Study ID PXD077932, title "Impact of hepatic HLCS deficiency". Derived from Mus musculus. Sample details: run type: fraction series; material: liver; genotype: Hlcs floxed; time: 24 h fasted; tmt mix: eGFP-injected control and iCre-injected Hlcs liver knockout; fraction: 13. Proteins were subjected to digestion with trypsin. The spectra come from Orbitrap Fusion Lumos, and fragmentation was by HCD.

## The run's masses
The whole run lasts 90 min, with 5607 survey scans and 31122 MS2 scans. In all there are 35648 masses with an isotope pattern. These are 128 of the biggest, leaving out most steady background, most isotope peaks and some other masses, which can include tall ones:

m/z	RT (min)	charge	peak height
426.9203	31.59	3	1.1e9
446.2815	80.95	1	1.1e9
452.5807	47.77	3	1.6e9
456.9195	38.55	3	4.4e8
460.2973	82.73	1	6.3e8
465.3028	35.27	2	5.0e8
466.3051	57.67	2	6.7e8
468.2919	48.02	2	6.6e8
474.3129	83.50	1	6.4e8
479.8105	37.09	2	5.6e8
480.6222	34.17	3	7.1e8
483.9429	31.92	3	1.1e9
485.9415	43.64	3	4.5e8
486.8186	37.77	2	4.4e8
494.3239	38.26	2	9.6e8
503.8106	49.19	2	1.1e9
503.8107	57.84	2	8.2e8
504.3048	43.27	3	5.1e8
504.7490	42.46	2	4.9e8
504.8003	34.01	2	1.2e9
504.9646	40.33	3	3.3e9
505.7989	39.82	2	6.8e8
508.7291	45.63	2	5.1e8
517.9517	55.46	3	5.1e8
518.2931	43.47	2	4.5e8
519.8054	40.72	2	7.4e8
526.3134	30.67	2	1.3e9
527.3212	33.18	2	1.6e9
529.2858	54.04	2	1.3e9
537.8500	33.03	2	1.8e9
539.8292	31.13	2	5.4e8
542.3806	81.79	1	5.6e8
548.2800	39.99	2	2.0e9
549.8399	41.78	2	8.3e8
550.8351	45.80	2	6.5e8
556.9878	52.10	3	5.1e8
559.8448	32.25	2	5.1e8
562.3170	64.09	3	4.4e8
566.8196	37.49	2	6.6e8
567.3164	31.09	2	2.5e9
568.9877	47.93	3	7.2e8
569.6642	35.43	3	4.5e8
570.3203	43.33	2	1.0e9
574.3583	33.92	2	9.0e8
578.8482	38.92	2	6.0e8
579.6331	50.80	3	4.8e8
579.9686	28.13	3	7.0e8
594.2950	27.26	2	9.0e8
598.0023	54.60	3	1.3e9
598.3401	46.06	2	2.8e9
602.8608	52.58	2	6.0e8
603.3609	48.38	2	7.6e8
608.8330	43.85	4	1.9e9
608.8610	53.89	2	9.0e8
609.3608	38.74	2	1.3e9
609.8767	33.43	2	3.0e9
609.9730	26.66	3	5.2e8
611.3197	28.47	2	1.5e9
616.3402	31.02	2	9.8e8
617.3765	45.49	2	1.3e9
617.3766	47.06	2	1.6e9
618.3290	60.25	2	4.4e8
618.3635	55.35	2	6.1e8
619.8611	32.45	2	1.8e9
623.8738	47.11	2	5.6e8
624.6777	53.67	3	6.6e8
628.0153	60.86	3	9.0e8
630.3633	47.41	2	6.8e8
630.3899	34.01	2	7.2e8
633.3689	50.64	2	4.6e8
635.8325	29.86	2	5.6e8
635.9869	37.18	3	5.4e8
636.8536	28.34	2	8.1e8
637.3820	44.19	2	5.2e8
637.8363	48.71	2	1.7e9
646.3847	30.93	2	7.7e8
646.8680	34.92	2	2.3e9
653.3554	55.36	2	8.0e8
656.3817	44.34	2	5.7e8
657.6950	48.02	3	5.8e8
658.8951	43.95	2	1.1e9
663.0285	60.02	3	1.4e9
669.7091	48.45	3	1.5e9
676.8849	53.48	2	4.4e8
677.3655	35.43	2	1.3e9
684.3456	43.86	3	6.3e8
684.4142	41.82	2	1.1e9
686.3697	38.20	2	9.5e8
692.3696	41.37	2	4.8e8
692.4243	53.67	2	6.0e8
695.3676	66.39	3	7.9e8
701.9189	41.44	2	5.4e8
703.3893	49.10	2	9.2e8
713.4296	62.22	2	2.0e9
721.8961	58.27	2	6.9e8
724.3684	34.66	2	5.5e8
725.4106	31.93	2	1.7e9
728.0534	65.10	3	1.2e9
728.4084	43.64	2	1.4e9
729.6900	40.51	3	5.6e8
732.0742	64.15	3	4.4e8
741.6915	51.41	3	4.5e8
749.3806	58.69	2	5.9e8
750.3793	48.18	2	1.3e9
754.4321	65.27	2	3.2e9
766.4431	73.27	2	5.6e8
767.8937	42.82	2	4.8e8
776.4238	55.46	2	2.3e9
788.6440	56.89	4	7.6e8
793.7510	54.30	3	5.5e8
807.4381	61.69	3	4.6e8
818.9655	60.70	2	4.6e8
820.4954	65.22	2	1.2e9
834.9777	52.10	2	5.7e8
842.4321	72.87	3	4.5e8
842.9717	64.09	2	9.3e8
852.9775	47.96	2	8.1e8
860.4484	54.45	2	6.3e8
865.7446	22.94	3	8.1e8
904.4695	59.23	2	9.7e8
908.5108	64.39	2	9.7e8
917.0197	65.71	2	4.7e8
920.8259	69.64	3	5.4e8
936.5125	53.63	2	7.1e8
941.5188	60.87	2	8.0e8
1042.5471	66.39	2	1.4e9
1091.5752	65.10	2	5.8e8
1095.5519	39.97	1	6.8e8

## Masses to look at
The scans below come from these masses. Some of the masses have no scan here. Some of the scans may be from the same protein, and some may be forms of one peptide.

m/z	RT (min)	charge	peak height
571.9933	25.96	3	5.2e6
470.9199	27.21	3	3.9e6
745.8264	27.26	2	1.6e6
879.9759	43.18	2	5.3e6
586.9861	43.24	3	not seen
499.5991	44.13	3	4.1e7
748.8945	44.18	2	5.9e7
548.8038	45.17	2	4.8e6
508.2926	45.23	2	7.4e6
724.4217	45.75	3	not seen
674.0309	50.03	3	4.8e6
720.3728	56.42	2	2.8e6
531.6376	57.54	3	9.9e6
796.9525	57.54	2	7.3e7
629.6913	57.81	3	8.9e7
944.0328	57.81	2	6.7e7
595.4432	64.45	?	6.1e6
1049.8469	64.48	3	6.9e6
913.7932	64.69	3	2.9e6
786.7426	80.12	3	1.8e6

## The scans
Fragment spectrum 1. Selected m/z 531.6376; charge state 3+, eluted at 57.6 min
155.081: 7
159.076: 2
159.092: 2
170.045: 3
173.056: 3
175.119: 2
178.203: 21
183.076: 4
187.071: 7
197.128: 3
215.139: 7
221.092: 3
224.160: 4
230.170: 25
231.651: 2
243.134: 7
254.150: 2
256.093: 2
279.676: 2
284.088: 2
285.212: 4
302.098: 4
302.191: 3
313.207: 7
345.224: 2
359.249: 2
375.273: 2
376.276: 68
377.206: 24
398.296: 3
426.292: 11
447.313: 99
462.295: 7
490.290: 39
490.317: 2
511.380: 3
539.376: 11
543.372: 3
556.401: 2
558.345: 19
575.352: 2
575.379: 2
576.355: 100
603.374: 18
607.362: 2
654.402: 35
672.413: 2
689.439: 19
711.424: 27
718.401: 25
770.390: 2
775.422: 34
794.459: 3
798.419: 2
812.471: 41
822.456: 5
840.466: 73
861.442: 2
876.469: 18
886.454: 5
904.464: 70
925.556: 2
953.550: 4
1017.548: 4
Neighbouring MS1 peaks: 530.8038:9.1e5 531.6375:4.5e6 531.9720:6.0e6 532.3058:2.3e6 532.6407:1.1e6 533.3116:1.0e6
First choice: (+229.16)-M(+15.99)LLDGEIEAK(+229.16) (confident)
From: Alpha-aminoadipic semialdehyde synthase, mitochondrial (Aass, Q99K67)
What each peak is:
int. GE-CO	159.076
int. DG	173.056
int. GE	187.071
int. EI-CO	215.139
y2(2+)	224.160
cleaved tag	230.170
int. EI	243.134
y3-H2O(2+)	279.676
int. DGE-H2O	284.088
int. DGE	302.098
y4(2+)	345.224
y1-NH3	359.249
y1	376.276
b1	377.206
b2-CH4SO	426.292
y2	447.313
a2	462.295
b2	490.290
b3-CH4SO	539.376
y3-H2O	558.345
a3	575.379
y3	576.355
b3	603.374
b4-CH4SO	654.402
y4-NH3	672.413
y4	689.439
b5-CH4SO	711.424
b4	718.401
b5	775.422
b6-CH4SO	840.466
a6	876.469
b6-H2O	886.454
b6	904.464
b7-CH4SO	953.550
b7	1017.548

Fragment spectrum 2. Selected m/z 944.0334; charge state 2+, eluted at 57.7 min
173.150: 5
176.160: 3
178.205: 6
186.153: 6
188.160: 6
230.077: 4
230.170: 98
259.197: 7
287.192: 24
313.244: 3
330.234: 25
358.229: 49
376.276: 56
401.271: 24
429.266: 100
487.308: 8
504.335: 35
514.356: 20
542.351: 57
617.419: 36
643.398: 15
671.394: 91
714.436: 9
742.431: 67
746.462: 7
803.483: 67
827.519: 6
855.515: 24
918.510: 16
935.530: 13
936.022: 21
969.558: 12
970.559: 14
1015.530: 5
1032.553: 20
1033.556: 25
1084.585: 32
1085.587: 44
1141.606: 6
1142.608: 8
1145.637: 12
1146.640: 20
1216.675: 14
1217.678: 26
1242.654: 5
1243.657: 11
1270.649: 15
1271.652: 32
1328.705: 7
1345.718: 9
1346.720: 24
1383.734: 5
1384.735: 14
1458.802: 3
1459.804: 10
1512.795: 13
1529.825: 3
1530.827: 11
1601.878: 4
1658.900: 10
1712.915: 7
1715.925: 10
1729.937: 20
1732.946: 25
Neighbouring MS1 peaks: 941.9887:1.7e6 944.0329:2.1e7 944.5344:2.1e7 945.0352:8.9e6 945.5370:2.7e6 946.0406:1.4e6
First choice: (+229.16)-GAAIEALNDGELQK(+229.16) (confident)
From: Hsc70-interacting protein (St13, Q99L47)
What each peak is:
int. ND	230.077
cleaved tag	230.170
a1	259.197
b1	287.192
a2	330.234
b2	358.229
y1	376.276
a3	401.271
b3	429.266
y2-NH3	487.308
y2	504.335
a4	514.356
b4	542.351
y3	617.419
a5	643.398
b5	671.394
a6	714.436
b6	742.431
y4	746.462
y5	803.483
a7	827.519
b7	855.515
y6	918.510
b8	969.558
b8 13C	970.559
y7-NH3	1015.530
y7	1032.553
y7 13C	1033.556
b9	1084.585
b10	1141.606
b10 13C	1142.608
y8	1145.637
y9	1216.675
a11	1242.654
b11	1270.649
y10	1345.718
b12	1383.734
y11	1458.802

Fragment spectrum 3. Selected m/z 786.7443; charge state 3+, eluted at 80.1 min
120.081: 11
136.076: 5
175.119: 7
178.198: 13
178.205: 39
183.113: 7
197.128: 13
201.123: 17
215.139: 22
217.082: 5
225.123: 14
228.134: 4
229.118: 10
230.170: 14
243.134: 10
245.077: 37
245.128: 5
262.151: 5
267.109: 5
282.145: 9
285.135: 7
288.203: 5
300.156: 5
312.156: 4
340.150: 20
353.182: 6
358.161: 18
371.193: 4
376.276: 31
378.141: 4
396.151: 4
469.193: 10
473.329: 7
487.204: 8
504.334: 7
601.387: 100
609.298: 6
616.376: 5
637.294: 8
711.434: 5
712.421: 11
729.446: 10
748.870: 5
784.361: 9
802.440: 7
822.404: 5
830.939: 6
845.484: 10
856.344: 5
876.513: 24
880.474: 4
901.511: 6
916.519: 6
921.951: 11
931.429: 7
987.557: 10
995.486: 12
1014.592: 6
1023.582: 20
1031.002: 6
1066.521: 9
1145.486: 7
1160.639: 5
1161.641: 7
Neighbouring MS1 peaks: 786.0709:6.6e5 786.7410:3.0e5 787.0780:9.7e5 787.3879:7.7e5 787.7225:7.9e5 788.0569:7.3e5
First choice: ELDELVGAIEEHFFQPQK(+229.16) (confident)
From: Phosphopentomutase (Pgm2, Q7TSV4)
What each peak is:
immonium F	120.081
int. LD-CO	201.123
a2	215.139
int. DE-CO	217.082
b2-H2O	225.123
int. VGA	228.134
int. LD	229.118
cleaved tag	230.170
b2	243.134
int. DE	245.077
int. EH	267.109
int. HF	285.135
b3-H2O	340.150
b3	358.161
int. GAIE	371.193
y1	376.276
int. EEH-H2O	378.141
int. EEH	396.151
b4-H2O	469.193
b4	487.204
y2	504.334
y3	601.387
y4-H2O	711.434
y4-NH3	712.421
y4	729.446
y5	876.513
y6	1023.582
y7	1160.639

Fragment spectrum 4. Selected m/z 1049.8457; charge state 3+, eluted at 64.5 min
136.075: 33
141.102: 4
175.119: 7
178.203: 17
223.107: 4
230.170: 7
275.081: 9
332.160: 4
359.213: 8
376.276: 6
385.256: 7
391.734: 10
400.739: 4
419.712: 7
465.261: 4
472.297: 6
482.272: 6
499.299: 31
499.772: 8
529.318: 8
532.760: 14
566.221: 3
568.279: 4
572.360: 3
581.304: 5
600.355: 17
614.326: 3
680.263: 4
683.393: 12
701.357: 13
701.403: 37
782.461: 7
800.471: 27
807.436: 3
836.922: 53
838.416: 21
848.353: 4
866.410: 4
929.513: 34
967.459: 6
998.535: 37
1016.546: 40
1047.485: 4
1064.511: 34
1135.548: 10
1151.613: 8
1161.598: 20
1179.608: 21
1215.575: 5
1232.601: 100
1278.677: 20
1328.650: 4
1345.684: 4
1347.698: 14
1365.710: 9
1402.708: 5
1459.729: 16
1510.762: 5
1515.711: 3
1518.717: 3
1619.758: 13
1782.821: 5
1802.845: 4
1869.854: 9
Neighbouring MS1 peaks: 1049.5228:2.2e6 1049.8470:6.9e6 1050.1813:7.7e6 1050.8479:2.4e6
First choice: (+229.16)-ELGATVESYVSYC(+57.02)GGLPAPEHSDNPLR (confident)
From: Alpha-aminoadipic semialdehyde synthase, mitochondrial (Aass, Q99K67)
What each peak is:
immonium Y	136.075
y1	175.119
cleaved tag	230.170
int. C(+57.02)GG	275.081
b1	359.213
y3	385.256
y7(2+)	419.712
b2	472.297
y4-NH3	482.272
y4	499.299
b3	529.318
y9(2+)	532.760
int. PEHSD	566.221
y10(2+)	568.279
a4	572.360
b4	600.355
y5	614.326
int. PEHSDN	680.263
b5-H2O	683.393
y6	701.357
b5	701.403
b6-H2O	782.461
b6	800.471
y7	838.416
b7	929.513
y8	967.459
b8-H2O	998.535
b8	1016.546
y9-NH3	1047.485
y9	1064.511
y10	1135.548
a9	1151.613
b9-H2O	1161.598
b9	1179.608
y11-NH3	1215.575
y11	1232.601
b10	1278.677
y12-NH3	1328.650
y12	1345.684
b11-H2O	1347.698
b11	1365.710
y13	1402.708
y14	1459.729
b12-H2O	1510.762
y15	1619.758
y16	1782.821
b15	1802.845
y17	1869.854

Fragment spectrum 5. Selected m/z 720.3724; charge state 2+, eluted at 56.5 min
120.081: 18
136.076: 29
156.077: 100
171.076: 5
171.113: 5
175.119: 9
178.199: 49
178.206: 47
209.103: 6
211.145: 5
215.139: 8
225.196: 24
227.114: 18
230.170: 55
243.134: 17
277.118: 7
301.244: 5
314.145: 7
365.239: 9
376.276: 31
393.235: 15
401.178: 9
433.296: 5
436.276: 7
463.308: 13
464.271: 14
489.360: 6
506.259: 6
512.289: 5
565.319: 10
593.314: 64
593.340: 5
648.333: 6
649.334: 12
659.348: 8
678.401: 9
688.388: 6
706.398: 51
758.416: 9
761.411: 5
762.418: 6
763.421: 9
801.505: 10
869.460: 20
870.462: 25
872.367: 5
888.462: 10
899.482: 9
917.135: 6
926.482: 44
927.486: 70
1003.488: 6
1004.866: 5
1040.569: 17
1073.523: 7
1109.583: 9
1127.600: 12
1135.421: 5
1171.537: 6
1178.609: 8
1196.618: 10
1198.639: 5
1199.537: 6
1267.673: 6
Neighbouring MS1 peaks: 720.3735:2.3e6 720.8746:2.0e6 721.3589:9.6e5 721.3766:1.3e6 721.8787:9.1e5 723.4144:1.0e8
First choice: (+229.16)-YAEIYGISSAH (confident)
From: Alpha-aminoadipic semialdehyde synthase, mitochondrial (Aass, Q99K67)
What each peak is:
immonium Y	136.076
y1	156.077
y2-H2O	209.103
y2	227.114
cleaved tag	230.170
y3	314.145
a1	365.239
b1	393.235
y4	401.178
a2	436.276
b2	464.271
a3	565.319
b3	593.314
a4	678.401
b4-H2O	688.388
b4	706.398
b5	869.460
b6	926.482

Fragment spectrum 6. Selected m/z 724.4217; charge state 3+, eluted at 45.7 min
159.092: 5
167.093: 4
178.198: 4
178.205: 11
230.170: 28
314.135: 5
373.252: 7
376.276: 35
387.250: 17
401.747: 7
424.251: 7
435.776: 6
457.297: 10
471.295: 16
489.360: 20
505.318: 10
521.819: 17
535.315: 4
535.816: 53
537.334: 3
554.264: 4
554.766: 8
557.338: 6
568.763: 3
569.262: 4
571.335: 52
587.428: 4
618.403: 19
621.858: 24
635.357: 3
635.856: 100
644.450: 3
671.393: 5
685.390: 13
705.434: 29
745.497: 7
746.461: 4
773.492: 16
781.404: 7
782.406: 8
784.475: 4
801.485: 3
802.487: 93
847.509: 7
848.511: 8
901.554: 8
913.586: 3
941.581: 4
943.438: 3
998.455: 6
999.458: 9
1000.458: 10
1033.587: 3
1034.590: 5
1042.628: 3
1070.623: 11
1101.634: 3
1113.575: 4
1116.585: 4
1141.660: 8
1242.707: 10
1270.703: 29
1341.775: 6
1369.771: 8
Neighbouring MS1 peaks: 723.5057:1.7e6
First choice: (+229.16)-K(+229.16)GEPAEAEVPSEIK(+229.16) (confident)
From: FK506-binding protein 15 (Fkbp15, Q6P9Q6)
What each peak is:
cleaved tag	230.170
int. PSE	314.135
y1	376.276
b3(2+)	387.250
y5(2+)	401.747
b4(2+)	435.776
b5(2+)	471.295
y2	489.360
b6(2+)	535.816
b7(2+)	571.335
b1	587.428
y3	618.403
b8(2+)	635.856
b2	644.450
b9(2+)	685.390
y4	705.434
a3	745.497
b3	773.492
y5-H2O	784.475
y5	802.487
y6	901.554
a5	913.586
b5	941.581
a6	1042.628
b6	1070.623
y8	1101.634
b7	1141.660
a8	1242.707
b8	1270.703
a9	1341.775
b9	1369.771

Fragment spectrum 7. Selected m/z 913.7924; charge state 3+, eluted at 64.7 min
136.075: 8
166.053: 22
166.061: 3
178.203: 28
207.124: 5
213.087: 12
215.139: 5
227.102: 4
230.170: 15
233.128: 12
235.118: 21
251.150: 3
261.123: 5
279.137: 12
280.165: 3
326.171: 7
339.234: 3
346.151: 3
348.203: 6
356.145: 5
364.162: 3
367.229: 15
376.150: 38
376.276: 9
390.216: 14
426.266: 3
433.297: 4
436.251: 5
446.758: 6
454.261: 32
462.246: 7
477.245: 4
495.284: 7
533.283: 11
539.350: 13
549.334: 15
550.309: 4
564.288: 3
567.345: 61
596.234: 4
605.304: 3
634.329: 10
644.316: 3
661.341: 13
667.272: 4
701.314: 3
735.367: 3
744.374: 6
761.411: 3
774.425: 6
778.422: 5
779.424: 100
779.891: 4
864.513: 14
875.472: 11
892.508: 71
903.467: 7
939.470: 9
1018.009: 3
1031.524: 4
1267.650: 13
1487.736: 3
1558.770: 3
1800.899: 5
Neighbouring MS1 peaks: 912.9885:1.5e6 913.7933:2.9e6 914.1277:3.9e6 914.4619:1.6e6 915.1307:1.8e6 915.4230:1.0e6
First choice: (+229.16)-HSLPDLPYDYGALEPHINAQIM(+15.99) (confident)
From: Superoxide dismutase [Mn], mitochondrial (Sod2, P09671)
What each peak is:
immonium Y	136.075
y1	166.053
int. PH-CO	207.124
int. PD	213.087
y2-CH4SO	215.139
int. EP	227.102
cleaved tag	230.170
int. PY-CO	233.128
int. PH	235.118
int. HI	251.150
int. PY	261.123
y2	279.137
int. LPD	326.171
a1	339.234
int. EPH-H2O	346.151
int. PHI	348.203
int. EPH	364.162
b1	367.229
int. PYD	376.150
b5(2+)	390.216
a2	426.266
b2-H2O	436.251
b6(2+)	446.758
b2	454.261
int. PHIN	462.246
int. LEPH	477.245
b7(2+)	495.284
int. PHINA	533.283
a3	539.350
b3-H2O	549.334
b3	567.345
int. PYDYG	596.234
b9(2+)	634.329
int. PHINAQ	661.341
int. PYDYGA	667.272
int. PDLPYD	701.314
b11-H2O(2+)	735.367
b11(2+)	744.374
b5-H2O	761.411
y7-CH4SO	778.422
b5	779.424
b12(2+)	779.891
a6	864.513
y8-CH4SO	875.472
b6	892.508
y8	939.470
b16(2+)	1018.009
b9	1267.650
b11	1487.736
b12	1558.770
b14	1800.899

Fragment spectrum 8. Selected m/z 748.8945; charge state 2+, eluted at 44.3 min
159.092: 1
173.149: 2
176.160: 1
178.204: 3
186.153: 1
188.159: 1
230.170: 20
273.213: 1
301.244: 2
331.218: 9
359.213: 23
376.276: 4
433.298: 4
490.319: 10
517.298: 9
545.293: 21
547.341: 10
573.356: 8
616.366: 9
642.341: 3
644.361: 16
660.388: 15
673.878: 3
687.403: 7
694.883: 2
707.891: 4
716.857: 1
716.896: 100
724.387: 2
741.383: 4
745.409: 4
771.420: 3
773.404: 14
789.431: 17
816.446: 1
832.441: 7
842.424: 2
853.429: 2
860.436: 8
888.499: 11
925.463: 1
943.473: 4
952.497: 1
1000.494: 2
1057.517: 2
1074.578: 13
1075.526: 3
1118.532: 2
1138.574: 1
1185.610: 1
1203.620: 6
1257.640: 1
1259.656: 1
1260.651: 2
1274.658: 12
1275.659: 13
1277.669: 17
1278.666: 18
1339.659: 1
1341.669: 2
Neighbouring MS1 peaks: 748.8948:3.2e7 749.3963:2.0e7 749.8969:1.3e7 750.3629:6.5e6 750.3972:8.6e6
First choice: (+229.16)-EWVESM(+15.99)GGK(+229.16) (confident)
From: Hsc70-interacting protein (St13, Q99L47)
What each peak is:
immonium W	159.092
cleaved tag	230.170
a1	331.218
b1	359.213
y1	376.276
y2	433.298
y3	490.319
a2	517.298
b2	545.293
y4-CH4SO	573.356
a3	616.366
b3	644.361
y5-CH4SO	660.388
prec-CH4SO(2+)	716.896
y5	724.387
a4	745.409
b4	773.404
y6-CH4SO	789.431
a5	832.441
b5-H2O	842.424
y6	853.429
b5	860.436
y7-CH4SO	888.499
b6-CH4SO	943.473
y7	952.497
b7-CH4SO	1000.494
b8-CH4SO	1057.517
y8-CH4SO	1074.578
y8	1138.574

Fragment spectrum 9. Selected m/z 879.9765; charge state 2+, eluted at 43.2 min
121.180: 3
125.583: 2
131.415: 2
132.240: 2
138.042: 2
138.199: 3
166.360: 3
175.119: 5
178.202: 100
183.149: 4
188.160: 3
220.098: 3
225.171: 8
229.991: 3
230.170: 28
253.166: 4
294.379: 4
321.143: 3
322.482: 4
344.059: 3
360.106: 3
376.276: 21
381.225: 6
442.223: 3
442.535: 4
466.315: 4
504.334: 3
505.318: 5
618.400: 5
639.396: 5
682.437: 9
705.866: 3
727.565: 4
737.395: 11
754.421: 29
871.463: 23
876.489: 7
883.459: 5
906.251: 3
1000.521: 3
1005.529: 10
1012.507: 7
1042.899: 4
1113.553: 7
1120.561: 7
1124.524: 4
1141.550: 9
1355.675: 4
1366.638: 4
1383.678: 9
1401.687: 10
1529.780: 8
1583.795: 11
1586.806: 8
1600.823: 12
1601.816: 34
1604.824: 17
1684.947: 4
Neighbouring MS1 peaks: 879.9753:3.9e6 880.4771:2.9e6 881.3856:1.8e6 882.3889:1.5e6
First choice: RIQLQDEEELEK(+229.16) (confident)
From: Cytochrome P450 4A12A (Cyp4a12a, Q91WL5)
What each peak is:
cleaved tag	230.170
b2-NH3	253.166
y1	376.276
b3-NH3	381.225
y2	505.318
y3	618.400
b5	639.396
b6-NH3	737.395
b6	754.421
prec-NH3(2+)	871.463
y5	876.489
b7	883.459
y6	1005.529
b8	1012.507
a9	1113.553
y7	1120.561
b9-NH3	1124.524
b9	1141.550
a11	1355.675
b11-NH3	1366.638
b11	1383.678

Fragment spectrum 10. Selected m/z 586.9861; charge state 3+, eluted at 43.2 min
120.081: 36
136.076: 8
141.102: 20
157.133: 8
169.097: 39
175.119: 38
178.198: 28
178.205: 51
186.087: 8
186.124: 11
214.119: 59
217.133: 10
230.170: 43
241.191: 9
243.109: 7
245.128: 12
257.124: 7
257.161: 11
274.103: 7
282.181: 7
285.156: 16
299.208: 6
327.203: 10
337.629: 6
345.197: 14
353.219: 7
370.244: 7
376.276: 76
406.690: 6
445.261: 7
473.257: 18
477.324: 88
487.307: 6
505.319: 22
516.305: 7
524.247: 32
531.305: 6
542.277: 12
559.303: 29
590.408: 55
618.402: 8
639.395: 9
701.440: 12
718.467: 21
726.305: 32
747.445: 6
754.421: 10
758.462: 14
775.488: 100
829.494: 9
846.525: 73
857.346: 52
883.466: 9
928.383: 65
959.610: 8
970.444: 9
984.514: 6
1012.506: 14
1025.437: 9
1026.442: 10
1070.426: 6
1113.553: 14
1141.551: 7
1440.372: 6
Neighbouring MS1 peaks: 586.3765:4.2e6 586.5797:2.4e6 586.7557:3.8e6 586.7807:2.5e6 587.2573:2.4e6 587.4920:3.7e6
Same neutral mass as scan 9, in a different charge state and at about the same time. Shared peaks include scan 9's b5, b6, b7, b8, b9, y1, y2 and y3.
First choice: RIQLQDEEELEK(+229.16) (fairly confident)
From: Cytochrome P450 4A12A (Cyp4a12a, Q91WL5)
What each peak is:
cleaved tag	230.170
y1	376.276
y2-H2O	487.307
y2	505.319
y3	618.402
b5	639.395
y4	747.445
b6	754.421
b7	883.466
a8	984.514
b8	1012.506
a9	1113.553
b9	1141.551

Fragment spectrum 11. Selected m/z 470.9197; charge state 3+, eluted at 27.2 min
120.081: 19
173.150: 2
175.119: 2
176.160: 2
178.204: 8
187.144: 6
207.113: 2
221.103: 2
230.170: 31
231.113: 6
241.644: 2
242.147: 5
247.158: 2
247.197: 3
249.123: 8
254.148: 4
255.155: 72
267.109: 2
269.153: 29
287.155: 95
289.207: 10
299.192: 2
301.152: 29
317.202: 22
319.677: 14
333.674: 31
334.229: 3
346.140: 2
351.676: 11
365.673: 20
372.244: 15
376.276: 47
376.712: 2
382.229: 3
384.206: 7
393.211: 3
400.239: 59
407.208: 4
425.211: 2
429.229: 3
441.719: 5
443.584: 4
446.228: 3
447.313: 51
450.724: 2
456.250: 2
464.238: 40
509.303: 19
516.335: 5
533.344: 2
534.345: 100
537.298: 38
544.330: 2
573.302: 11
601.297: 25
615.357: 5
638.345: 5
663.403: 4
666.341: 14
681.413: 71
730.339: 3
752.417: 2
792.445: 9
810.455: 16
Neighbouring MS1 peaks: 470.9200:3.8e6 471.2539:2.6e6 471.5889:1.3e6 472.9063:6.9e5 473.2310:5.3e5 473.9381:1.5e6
First choice: (+229.16)-SM(+15.99)HEFSAK(+229.16) (confident)
From: Phospholipid hydroperoxide glutathione peroxidase GPX4 (Gpx4, O70325)
What each peak is:
immonium F	120.081
cleaved tag	230.170
int. HE	267.109
a1	289.207
b3(2+)	301.152
b1	317.202
b4(2+)	365.673
y1	376.276
b2-CH4SO	400.239
b2-H2O	446.228
y2	447.313
b2	464.238
y3-H2O	516.335
y3	534.345
b3-CH4SO	537.298
a3	573.302
b3	601.297
y4-H2O	663.403
b4-CH4SO	666.341
y4	681.413
b4	730.339
y5-H2O	792.445
y5	810.455

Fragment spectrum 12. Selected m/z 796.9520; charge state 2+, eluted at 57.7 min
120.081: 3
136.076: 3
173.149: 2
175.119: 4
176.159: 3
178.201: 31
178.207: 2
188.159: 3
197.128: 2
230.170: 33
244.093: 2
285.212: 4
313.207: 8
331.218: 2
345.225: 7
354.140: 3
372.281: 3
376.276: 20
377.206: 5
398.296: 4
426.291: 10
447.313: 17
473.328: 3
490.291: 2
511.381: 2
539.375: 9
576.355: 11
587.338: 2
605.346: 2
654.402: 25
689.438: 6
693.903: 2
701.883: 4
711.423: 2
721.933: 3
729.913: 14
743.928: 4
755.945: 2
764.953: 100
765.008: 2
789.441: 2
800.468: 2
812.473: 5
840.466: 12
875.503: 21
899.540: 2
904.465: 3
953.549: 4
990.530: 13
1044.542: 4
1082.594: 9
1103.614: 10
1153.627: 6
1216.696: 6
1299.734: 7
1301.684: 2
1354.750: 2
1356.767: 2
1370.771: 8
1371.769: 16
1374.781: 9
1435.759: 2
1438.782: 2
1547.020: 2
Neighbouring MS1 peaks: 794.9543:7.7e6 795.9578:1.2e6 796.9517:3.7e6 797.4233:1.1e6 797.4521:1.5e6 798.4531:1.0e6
Same neutral mass as scan 1, in a different charge state and at about the same time. Shared peaks include scan 1's b1, b2, b6, y1, y2, y3 and y4.
First choice: (+229.16)-M(+15.99)LLDGEIEAK(+229.16) (confident)
From: Alpha-aminoadipic semialdehyde synthase, mitochondrial (Aass, Q99K67)
What each peak is:
cleaved tag	230.170
y1	376.276
b1	377.206
b2-CH4SO	426.291
y2	447.313
b2	490.291
b3-CH4SO	539.375
y3	576.355
b4-CH4SO	654.402
y4	689.438
b5-CH4SO	711.423
prec-CH4SO(2+)	764.953
y5-H2O	800.468
b6-CH4SO	840.466
y6	875.503
b6	904.465
b7-CH4SO	953.549
y7	990.530
b8-CH4SO	1082.594
y8	1103.614
b9-CH4SO	1153.627
y9	1216.696

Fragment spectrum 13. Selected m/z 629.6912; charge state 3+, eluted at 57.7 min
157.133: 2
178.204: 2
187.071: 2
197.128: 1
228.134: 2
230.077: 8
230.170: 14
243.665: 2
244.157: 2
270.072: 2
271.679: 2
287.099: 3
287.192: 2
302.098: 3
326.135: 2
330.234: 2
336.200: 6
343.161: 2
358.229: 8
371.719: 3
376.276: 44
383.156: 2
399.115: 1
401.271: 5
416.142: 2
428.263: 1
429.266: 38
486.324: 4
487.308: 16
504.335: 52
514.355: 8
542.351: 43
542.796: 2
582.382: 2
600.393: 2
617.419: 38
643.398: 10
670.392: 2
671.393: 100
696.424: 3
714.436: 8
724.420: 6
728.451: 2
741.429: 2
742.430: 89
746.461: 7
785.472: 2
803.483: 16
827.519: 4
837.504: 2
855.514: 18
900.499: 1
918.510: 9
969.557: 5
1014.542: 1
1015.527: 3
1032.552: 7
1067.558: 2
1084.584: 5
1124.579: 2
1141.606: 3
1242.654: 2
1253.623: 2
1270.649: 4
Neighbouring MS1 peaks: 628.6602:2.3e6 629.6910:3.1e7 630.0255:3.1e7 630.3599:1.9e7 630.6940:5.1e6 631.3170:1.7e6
Same neutral mass as scan 2, at another charge and at about the same time. Shared peaks include scan 2's b11, y1, y2, y3, y4, y5, y6 and y7.
First choice: (+229.16)-GAAIEALNDGELQK(+229.16) (confident)
From: Hsc70-interacting protein (St13, Q99L47)
What each peak is:
int. GE	187.071
int. LN	228.134
int. ND	230.077
cleaved tag	230.170
y2-NH3(2+)	244.157
int. NDG	287.099
b1	287.192
int. DGE	302.098
a2	330.234
int. LND	343.161
b2	358.229
y1	376.276
a3	401.271
int. NDGE	416.142
b3	429.266
y2-H2O	486.324
y2-NH3	487.308
y2	504.335
a4	514.355
b4	542.351
y3-NH3	600.393
y3	617.419
a5	643.398
b5	671.393
a6	714.436
b6-H2O	724.420
y4-H2O	728.451
b6	742.430
y4	746.461
y5-H2O	785.472
y5	803.483
a7	827.519
b7-H2O	837.504
b7	855.514
y6-H2O	900.499
y6	918.510
b8	969.557
y7-H2O	1014.542
y7-NH3	1015.527
y7	1032.552
b9-NH3	1067.558
b9	1084.584
b10-NH3	1124.579
b10	1141.606
a11	1242.654
b11-NH3	1253.623
b11	1270.649

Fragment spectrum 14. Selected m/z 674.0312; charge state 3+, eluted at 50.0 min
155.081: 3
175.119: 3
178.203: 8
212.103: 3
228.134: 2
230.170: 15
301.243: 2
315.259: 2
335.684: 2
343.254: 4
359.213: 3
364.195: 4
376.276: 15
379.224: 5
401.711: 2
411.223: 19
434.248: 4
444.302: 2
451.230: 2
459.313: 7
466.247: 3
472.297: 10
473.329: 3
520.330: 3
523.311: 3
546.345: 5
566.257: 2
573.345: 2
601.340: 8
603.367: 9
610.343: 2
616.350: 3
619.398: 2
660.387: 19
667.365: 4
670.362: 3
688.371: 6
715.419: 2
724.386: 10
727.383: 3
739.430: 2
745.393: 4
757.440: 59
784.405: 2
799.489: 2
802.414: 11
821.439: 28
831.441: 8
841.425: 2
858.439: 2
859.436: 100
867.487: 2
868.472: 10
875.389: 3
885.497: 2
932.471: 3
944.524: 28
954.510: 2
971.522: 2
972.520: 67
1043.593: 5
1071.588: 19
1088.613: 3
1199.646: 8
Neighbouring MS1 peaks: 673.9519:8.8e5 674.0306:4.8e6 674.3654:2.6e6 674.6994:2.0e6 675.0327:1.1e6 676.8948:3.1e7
First choice: (+229.16)-LEESGGGLVQPGGSM(+15.99)K(+229.16) (fairly confident); (+229.16)-IEESGGGLVQPGGSM(+15.99)K(+229.16) (doubtful)
From: Igh protein (Igh, Q6PIP8)
What each peak is under the best match:
int. PG	155.081
int. PGG	212.103
int. VQ	228.134
cleaved tag	230.170
a1	315.259
b1	343.254
y1	376.276
y6-CH4SO(2+)	379.224
y6(2+)	411.223
a2	444.302
y2-CH4SO	459.313
y7-H2O(2+)	466.247
b2	472.297
y2	523.311
y3-CH4SO	546.345
a3	573.345
b3	601.340
y4-CH4SO	603.367
y3	610.343
y5-CH4SO	660.387
y4	667.365
b4-H2O	670.362
b4	688.371
y5	724.386
b5-H2O	727.383
b5	745.393
y6-CH4SO	757.440
b6-H2O	784.405
b6	802.414
y6	821.439
a7	831.441
b7-H2O	841.425
b7	859.436
y7-CH4SO	885.497
y7-NH3	932.471
a8	944.524
b8-H2O	954.510
b8	972.520
a9	1043.593
b9	1071.588
b10	1199.646

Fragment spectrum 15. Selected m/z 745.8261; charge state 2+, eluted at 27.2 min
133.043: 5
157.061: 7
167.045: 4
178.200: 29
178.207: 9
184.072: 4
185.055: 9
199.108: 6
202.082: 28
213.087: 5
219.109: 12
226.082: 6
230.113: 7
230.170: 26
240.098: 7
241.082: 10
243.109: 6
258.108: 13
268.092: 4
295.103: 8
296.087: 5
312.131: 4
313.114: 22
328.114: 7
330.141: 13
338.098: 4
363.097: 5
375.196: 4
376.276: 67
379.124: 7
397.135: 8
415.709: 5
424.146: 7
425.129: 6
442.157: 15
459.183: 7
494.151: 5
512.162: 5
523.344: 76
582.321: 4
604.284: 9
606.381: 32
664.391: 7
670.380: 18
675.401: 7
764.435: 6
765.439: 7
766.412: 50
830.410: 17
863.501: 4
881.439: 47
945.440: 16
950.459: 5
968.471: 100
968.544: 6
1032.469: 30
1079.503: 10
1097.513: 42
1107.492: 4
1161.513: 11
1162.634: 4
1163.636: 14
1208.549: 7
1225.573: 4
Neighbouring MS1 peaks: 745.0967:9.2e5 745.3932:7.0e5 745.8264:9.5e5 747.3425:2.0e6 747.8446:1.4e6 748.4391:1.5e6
First choice: SNQESDC(+57.02)M(+15.99)FK(+229.16) (confident)
From: Glycerol-3-phosphate phosphatase (Pgp, Q8CHP8)
What each peak is:
immonium C(cam)	133.043
b2-H2O	184.072
b2-NH3	185.055
b2	202.082
cleaved tag	230.170
b3-H2O	312.131
b3-NH3	313.114
b3	330.141
int. SDC(+57.02)	363.097
y1	376.276
b4-NH3	442.157
b4	459.183
y2	523.344
y3-CH4SO	606.381
y3	670.380
y4-CH4SO	766.412
y4	830.410
y5-CH4SO	881.439
y5	945.440
y6-CH4SO	968.471
y6	1032.469
y7-CH4SO	1097.513
y7	1161.513
y8-CH4SO	1225.573

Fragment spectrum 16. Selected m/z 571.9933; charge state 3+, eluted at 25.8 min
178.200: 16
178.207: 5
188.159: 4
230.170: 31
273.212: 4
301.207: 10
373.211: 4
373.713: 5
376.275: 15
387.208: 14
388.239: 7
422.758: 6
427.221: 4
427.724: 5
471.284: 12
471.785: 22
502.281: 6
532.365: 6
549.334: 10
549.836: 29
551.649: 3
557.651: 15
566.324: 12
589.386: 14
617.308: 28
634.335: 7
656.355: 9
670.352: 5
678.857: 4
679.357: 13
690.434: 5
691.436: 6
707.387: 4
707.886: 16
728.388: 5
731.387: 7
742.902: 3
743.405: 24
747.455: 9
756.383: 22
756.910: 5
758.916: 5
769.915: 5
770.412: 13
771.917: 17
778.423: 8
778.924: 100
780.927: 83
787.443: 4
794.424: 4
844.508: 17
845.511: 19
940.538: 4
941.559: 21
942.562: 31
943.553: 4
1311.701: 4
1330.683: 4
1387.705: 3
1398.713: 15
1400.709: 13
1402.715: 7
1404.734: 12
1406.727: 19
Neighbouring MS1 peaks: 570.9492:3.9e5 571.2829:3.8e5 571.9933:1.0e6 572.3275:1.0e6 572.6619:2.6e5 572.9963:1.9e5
First choice: (+229.16)-ASNDRPPGTGGVK(+229.16) (confident)
From: Adenylosuccinate synthetase isozyme 1 (Adss1, P28650)
What each peak is:
cleaved tag	230.170
a1	273.212
b1	301.207
y1	376.275
b5(2+)	387.208
b2	388.239
y7(2+)	422.758
b6-NH3(2+)	427.221
y8(2+)	471.284
b3	502.281
y3	532.365
y9(2+)	549.334
y4	589.386
b4	617.308
y5	690.434
y12(2+)	707.387
y6	747.455
b5-NH3	756.383
y7	844.508
y8	941.559

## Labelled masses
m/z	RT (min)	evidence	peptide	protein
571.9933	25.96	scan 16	(+229.16)-ASNDRPPGTGGVK(+229.16)	Adss1
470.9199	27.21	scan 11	(+229.16)-SM(+15.99)HEFSAK(+229.16)	Gpx4
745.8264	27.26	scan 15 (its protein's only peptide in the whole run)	SNQESDC(+57.02)M(+15.99)FK(+229.16)	Pgp (rests on one peptide)
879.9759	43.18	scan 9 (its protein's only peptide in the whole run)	RIQLQDEEELEK(+229.16)	Cyp4a12a (rests on one peptide)
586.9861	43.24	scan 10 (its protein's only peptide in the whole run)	RIQLQDEEELEK(+229.16)	Cyp4a12a (rests on one peptide)
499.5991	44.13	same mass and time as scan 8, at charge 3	(+229.16)-EWVESM(+15.99)GGK(+229.16)	St13
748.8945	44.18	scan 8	(+229.16)-EWVESM(+15.99)GGK(+229.16)	St13
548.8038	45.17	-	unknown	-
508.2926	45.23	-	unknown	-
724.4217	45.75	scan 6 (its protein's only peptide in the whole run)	(+229.16)-K(+229.16)GEPAEAEVPSEIK(+229.16)	Fkbp15 (rests on one peptide)
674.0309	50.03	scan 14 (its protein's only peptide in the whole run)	(+229.16)-LEESGGGLVQPGGSM(+15.99)K(+229.16)	Igh (rests on one peptide)
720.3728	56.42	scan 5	(+229.16)-YAEIYGISSAH	Aass
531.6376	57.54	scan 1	(+229.16)-M(+15.99)LLDGEIEAK(+229.16)	Aass
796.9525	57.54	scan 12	(+229.16)-M(+15.99)LLDGEIEAK(+229.16)	Aass
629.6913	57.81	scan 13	(+229.16)-GAAIEALNDGELQK(+229.16)	St13
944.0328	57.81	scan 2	(+229.16)-GAAIEALNDGELQK(+229.16)	St13
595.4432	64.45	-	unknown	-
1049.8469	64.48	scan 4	(+229.16)-ELGATVESYVSYC(+57.02)GGLPAPEHSDNPLR	Aass
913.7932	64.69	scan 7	(+229.16)-HSLPDLPYDYGALEPHINAQIM(+15.99)	Sod2
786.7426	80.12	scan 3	ELDELVGAIEEHFFQPQK(+229.16)	Pgm2

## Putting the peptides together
- Scans 1, 4, 5 and 12: 3 peptides of Alpha-aminoadipic semialdehyde synthase, mitochondrial (Aass, Q99K67). These scans cover residues 621-647, 708-718 and 884-893 of its 926 residues.
- Scans 2, 8 and 13: 2 peptides of Hsc70-interacting protein (St13, Q99L47). These scans cover residues 33-41 and 118-131 of its 371 residues.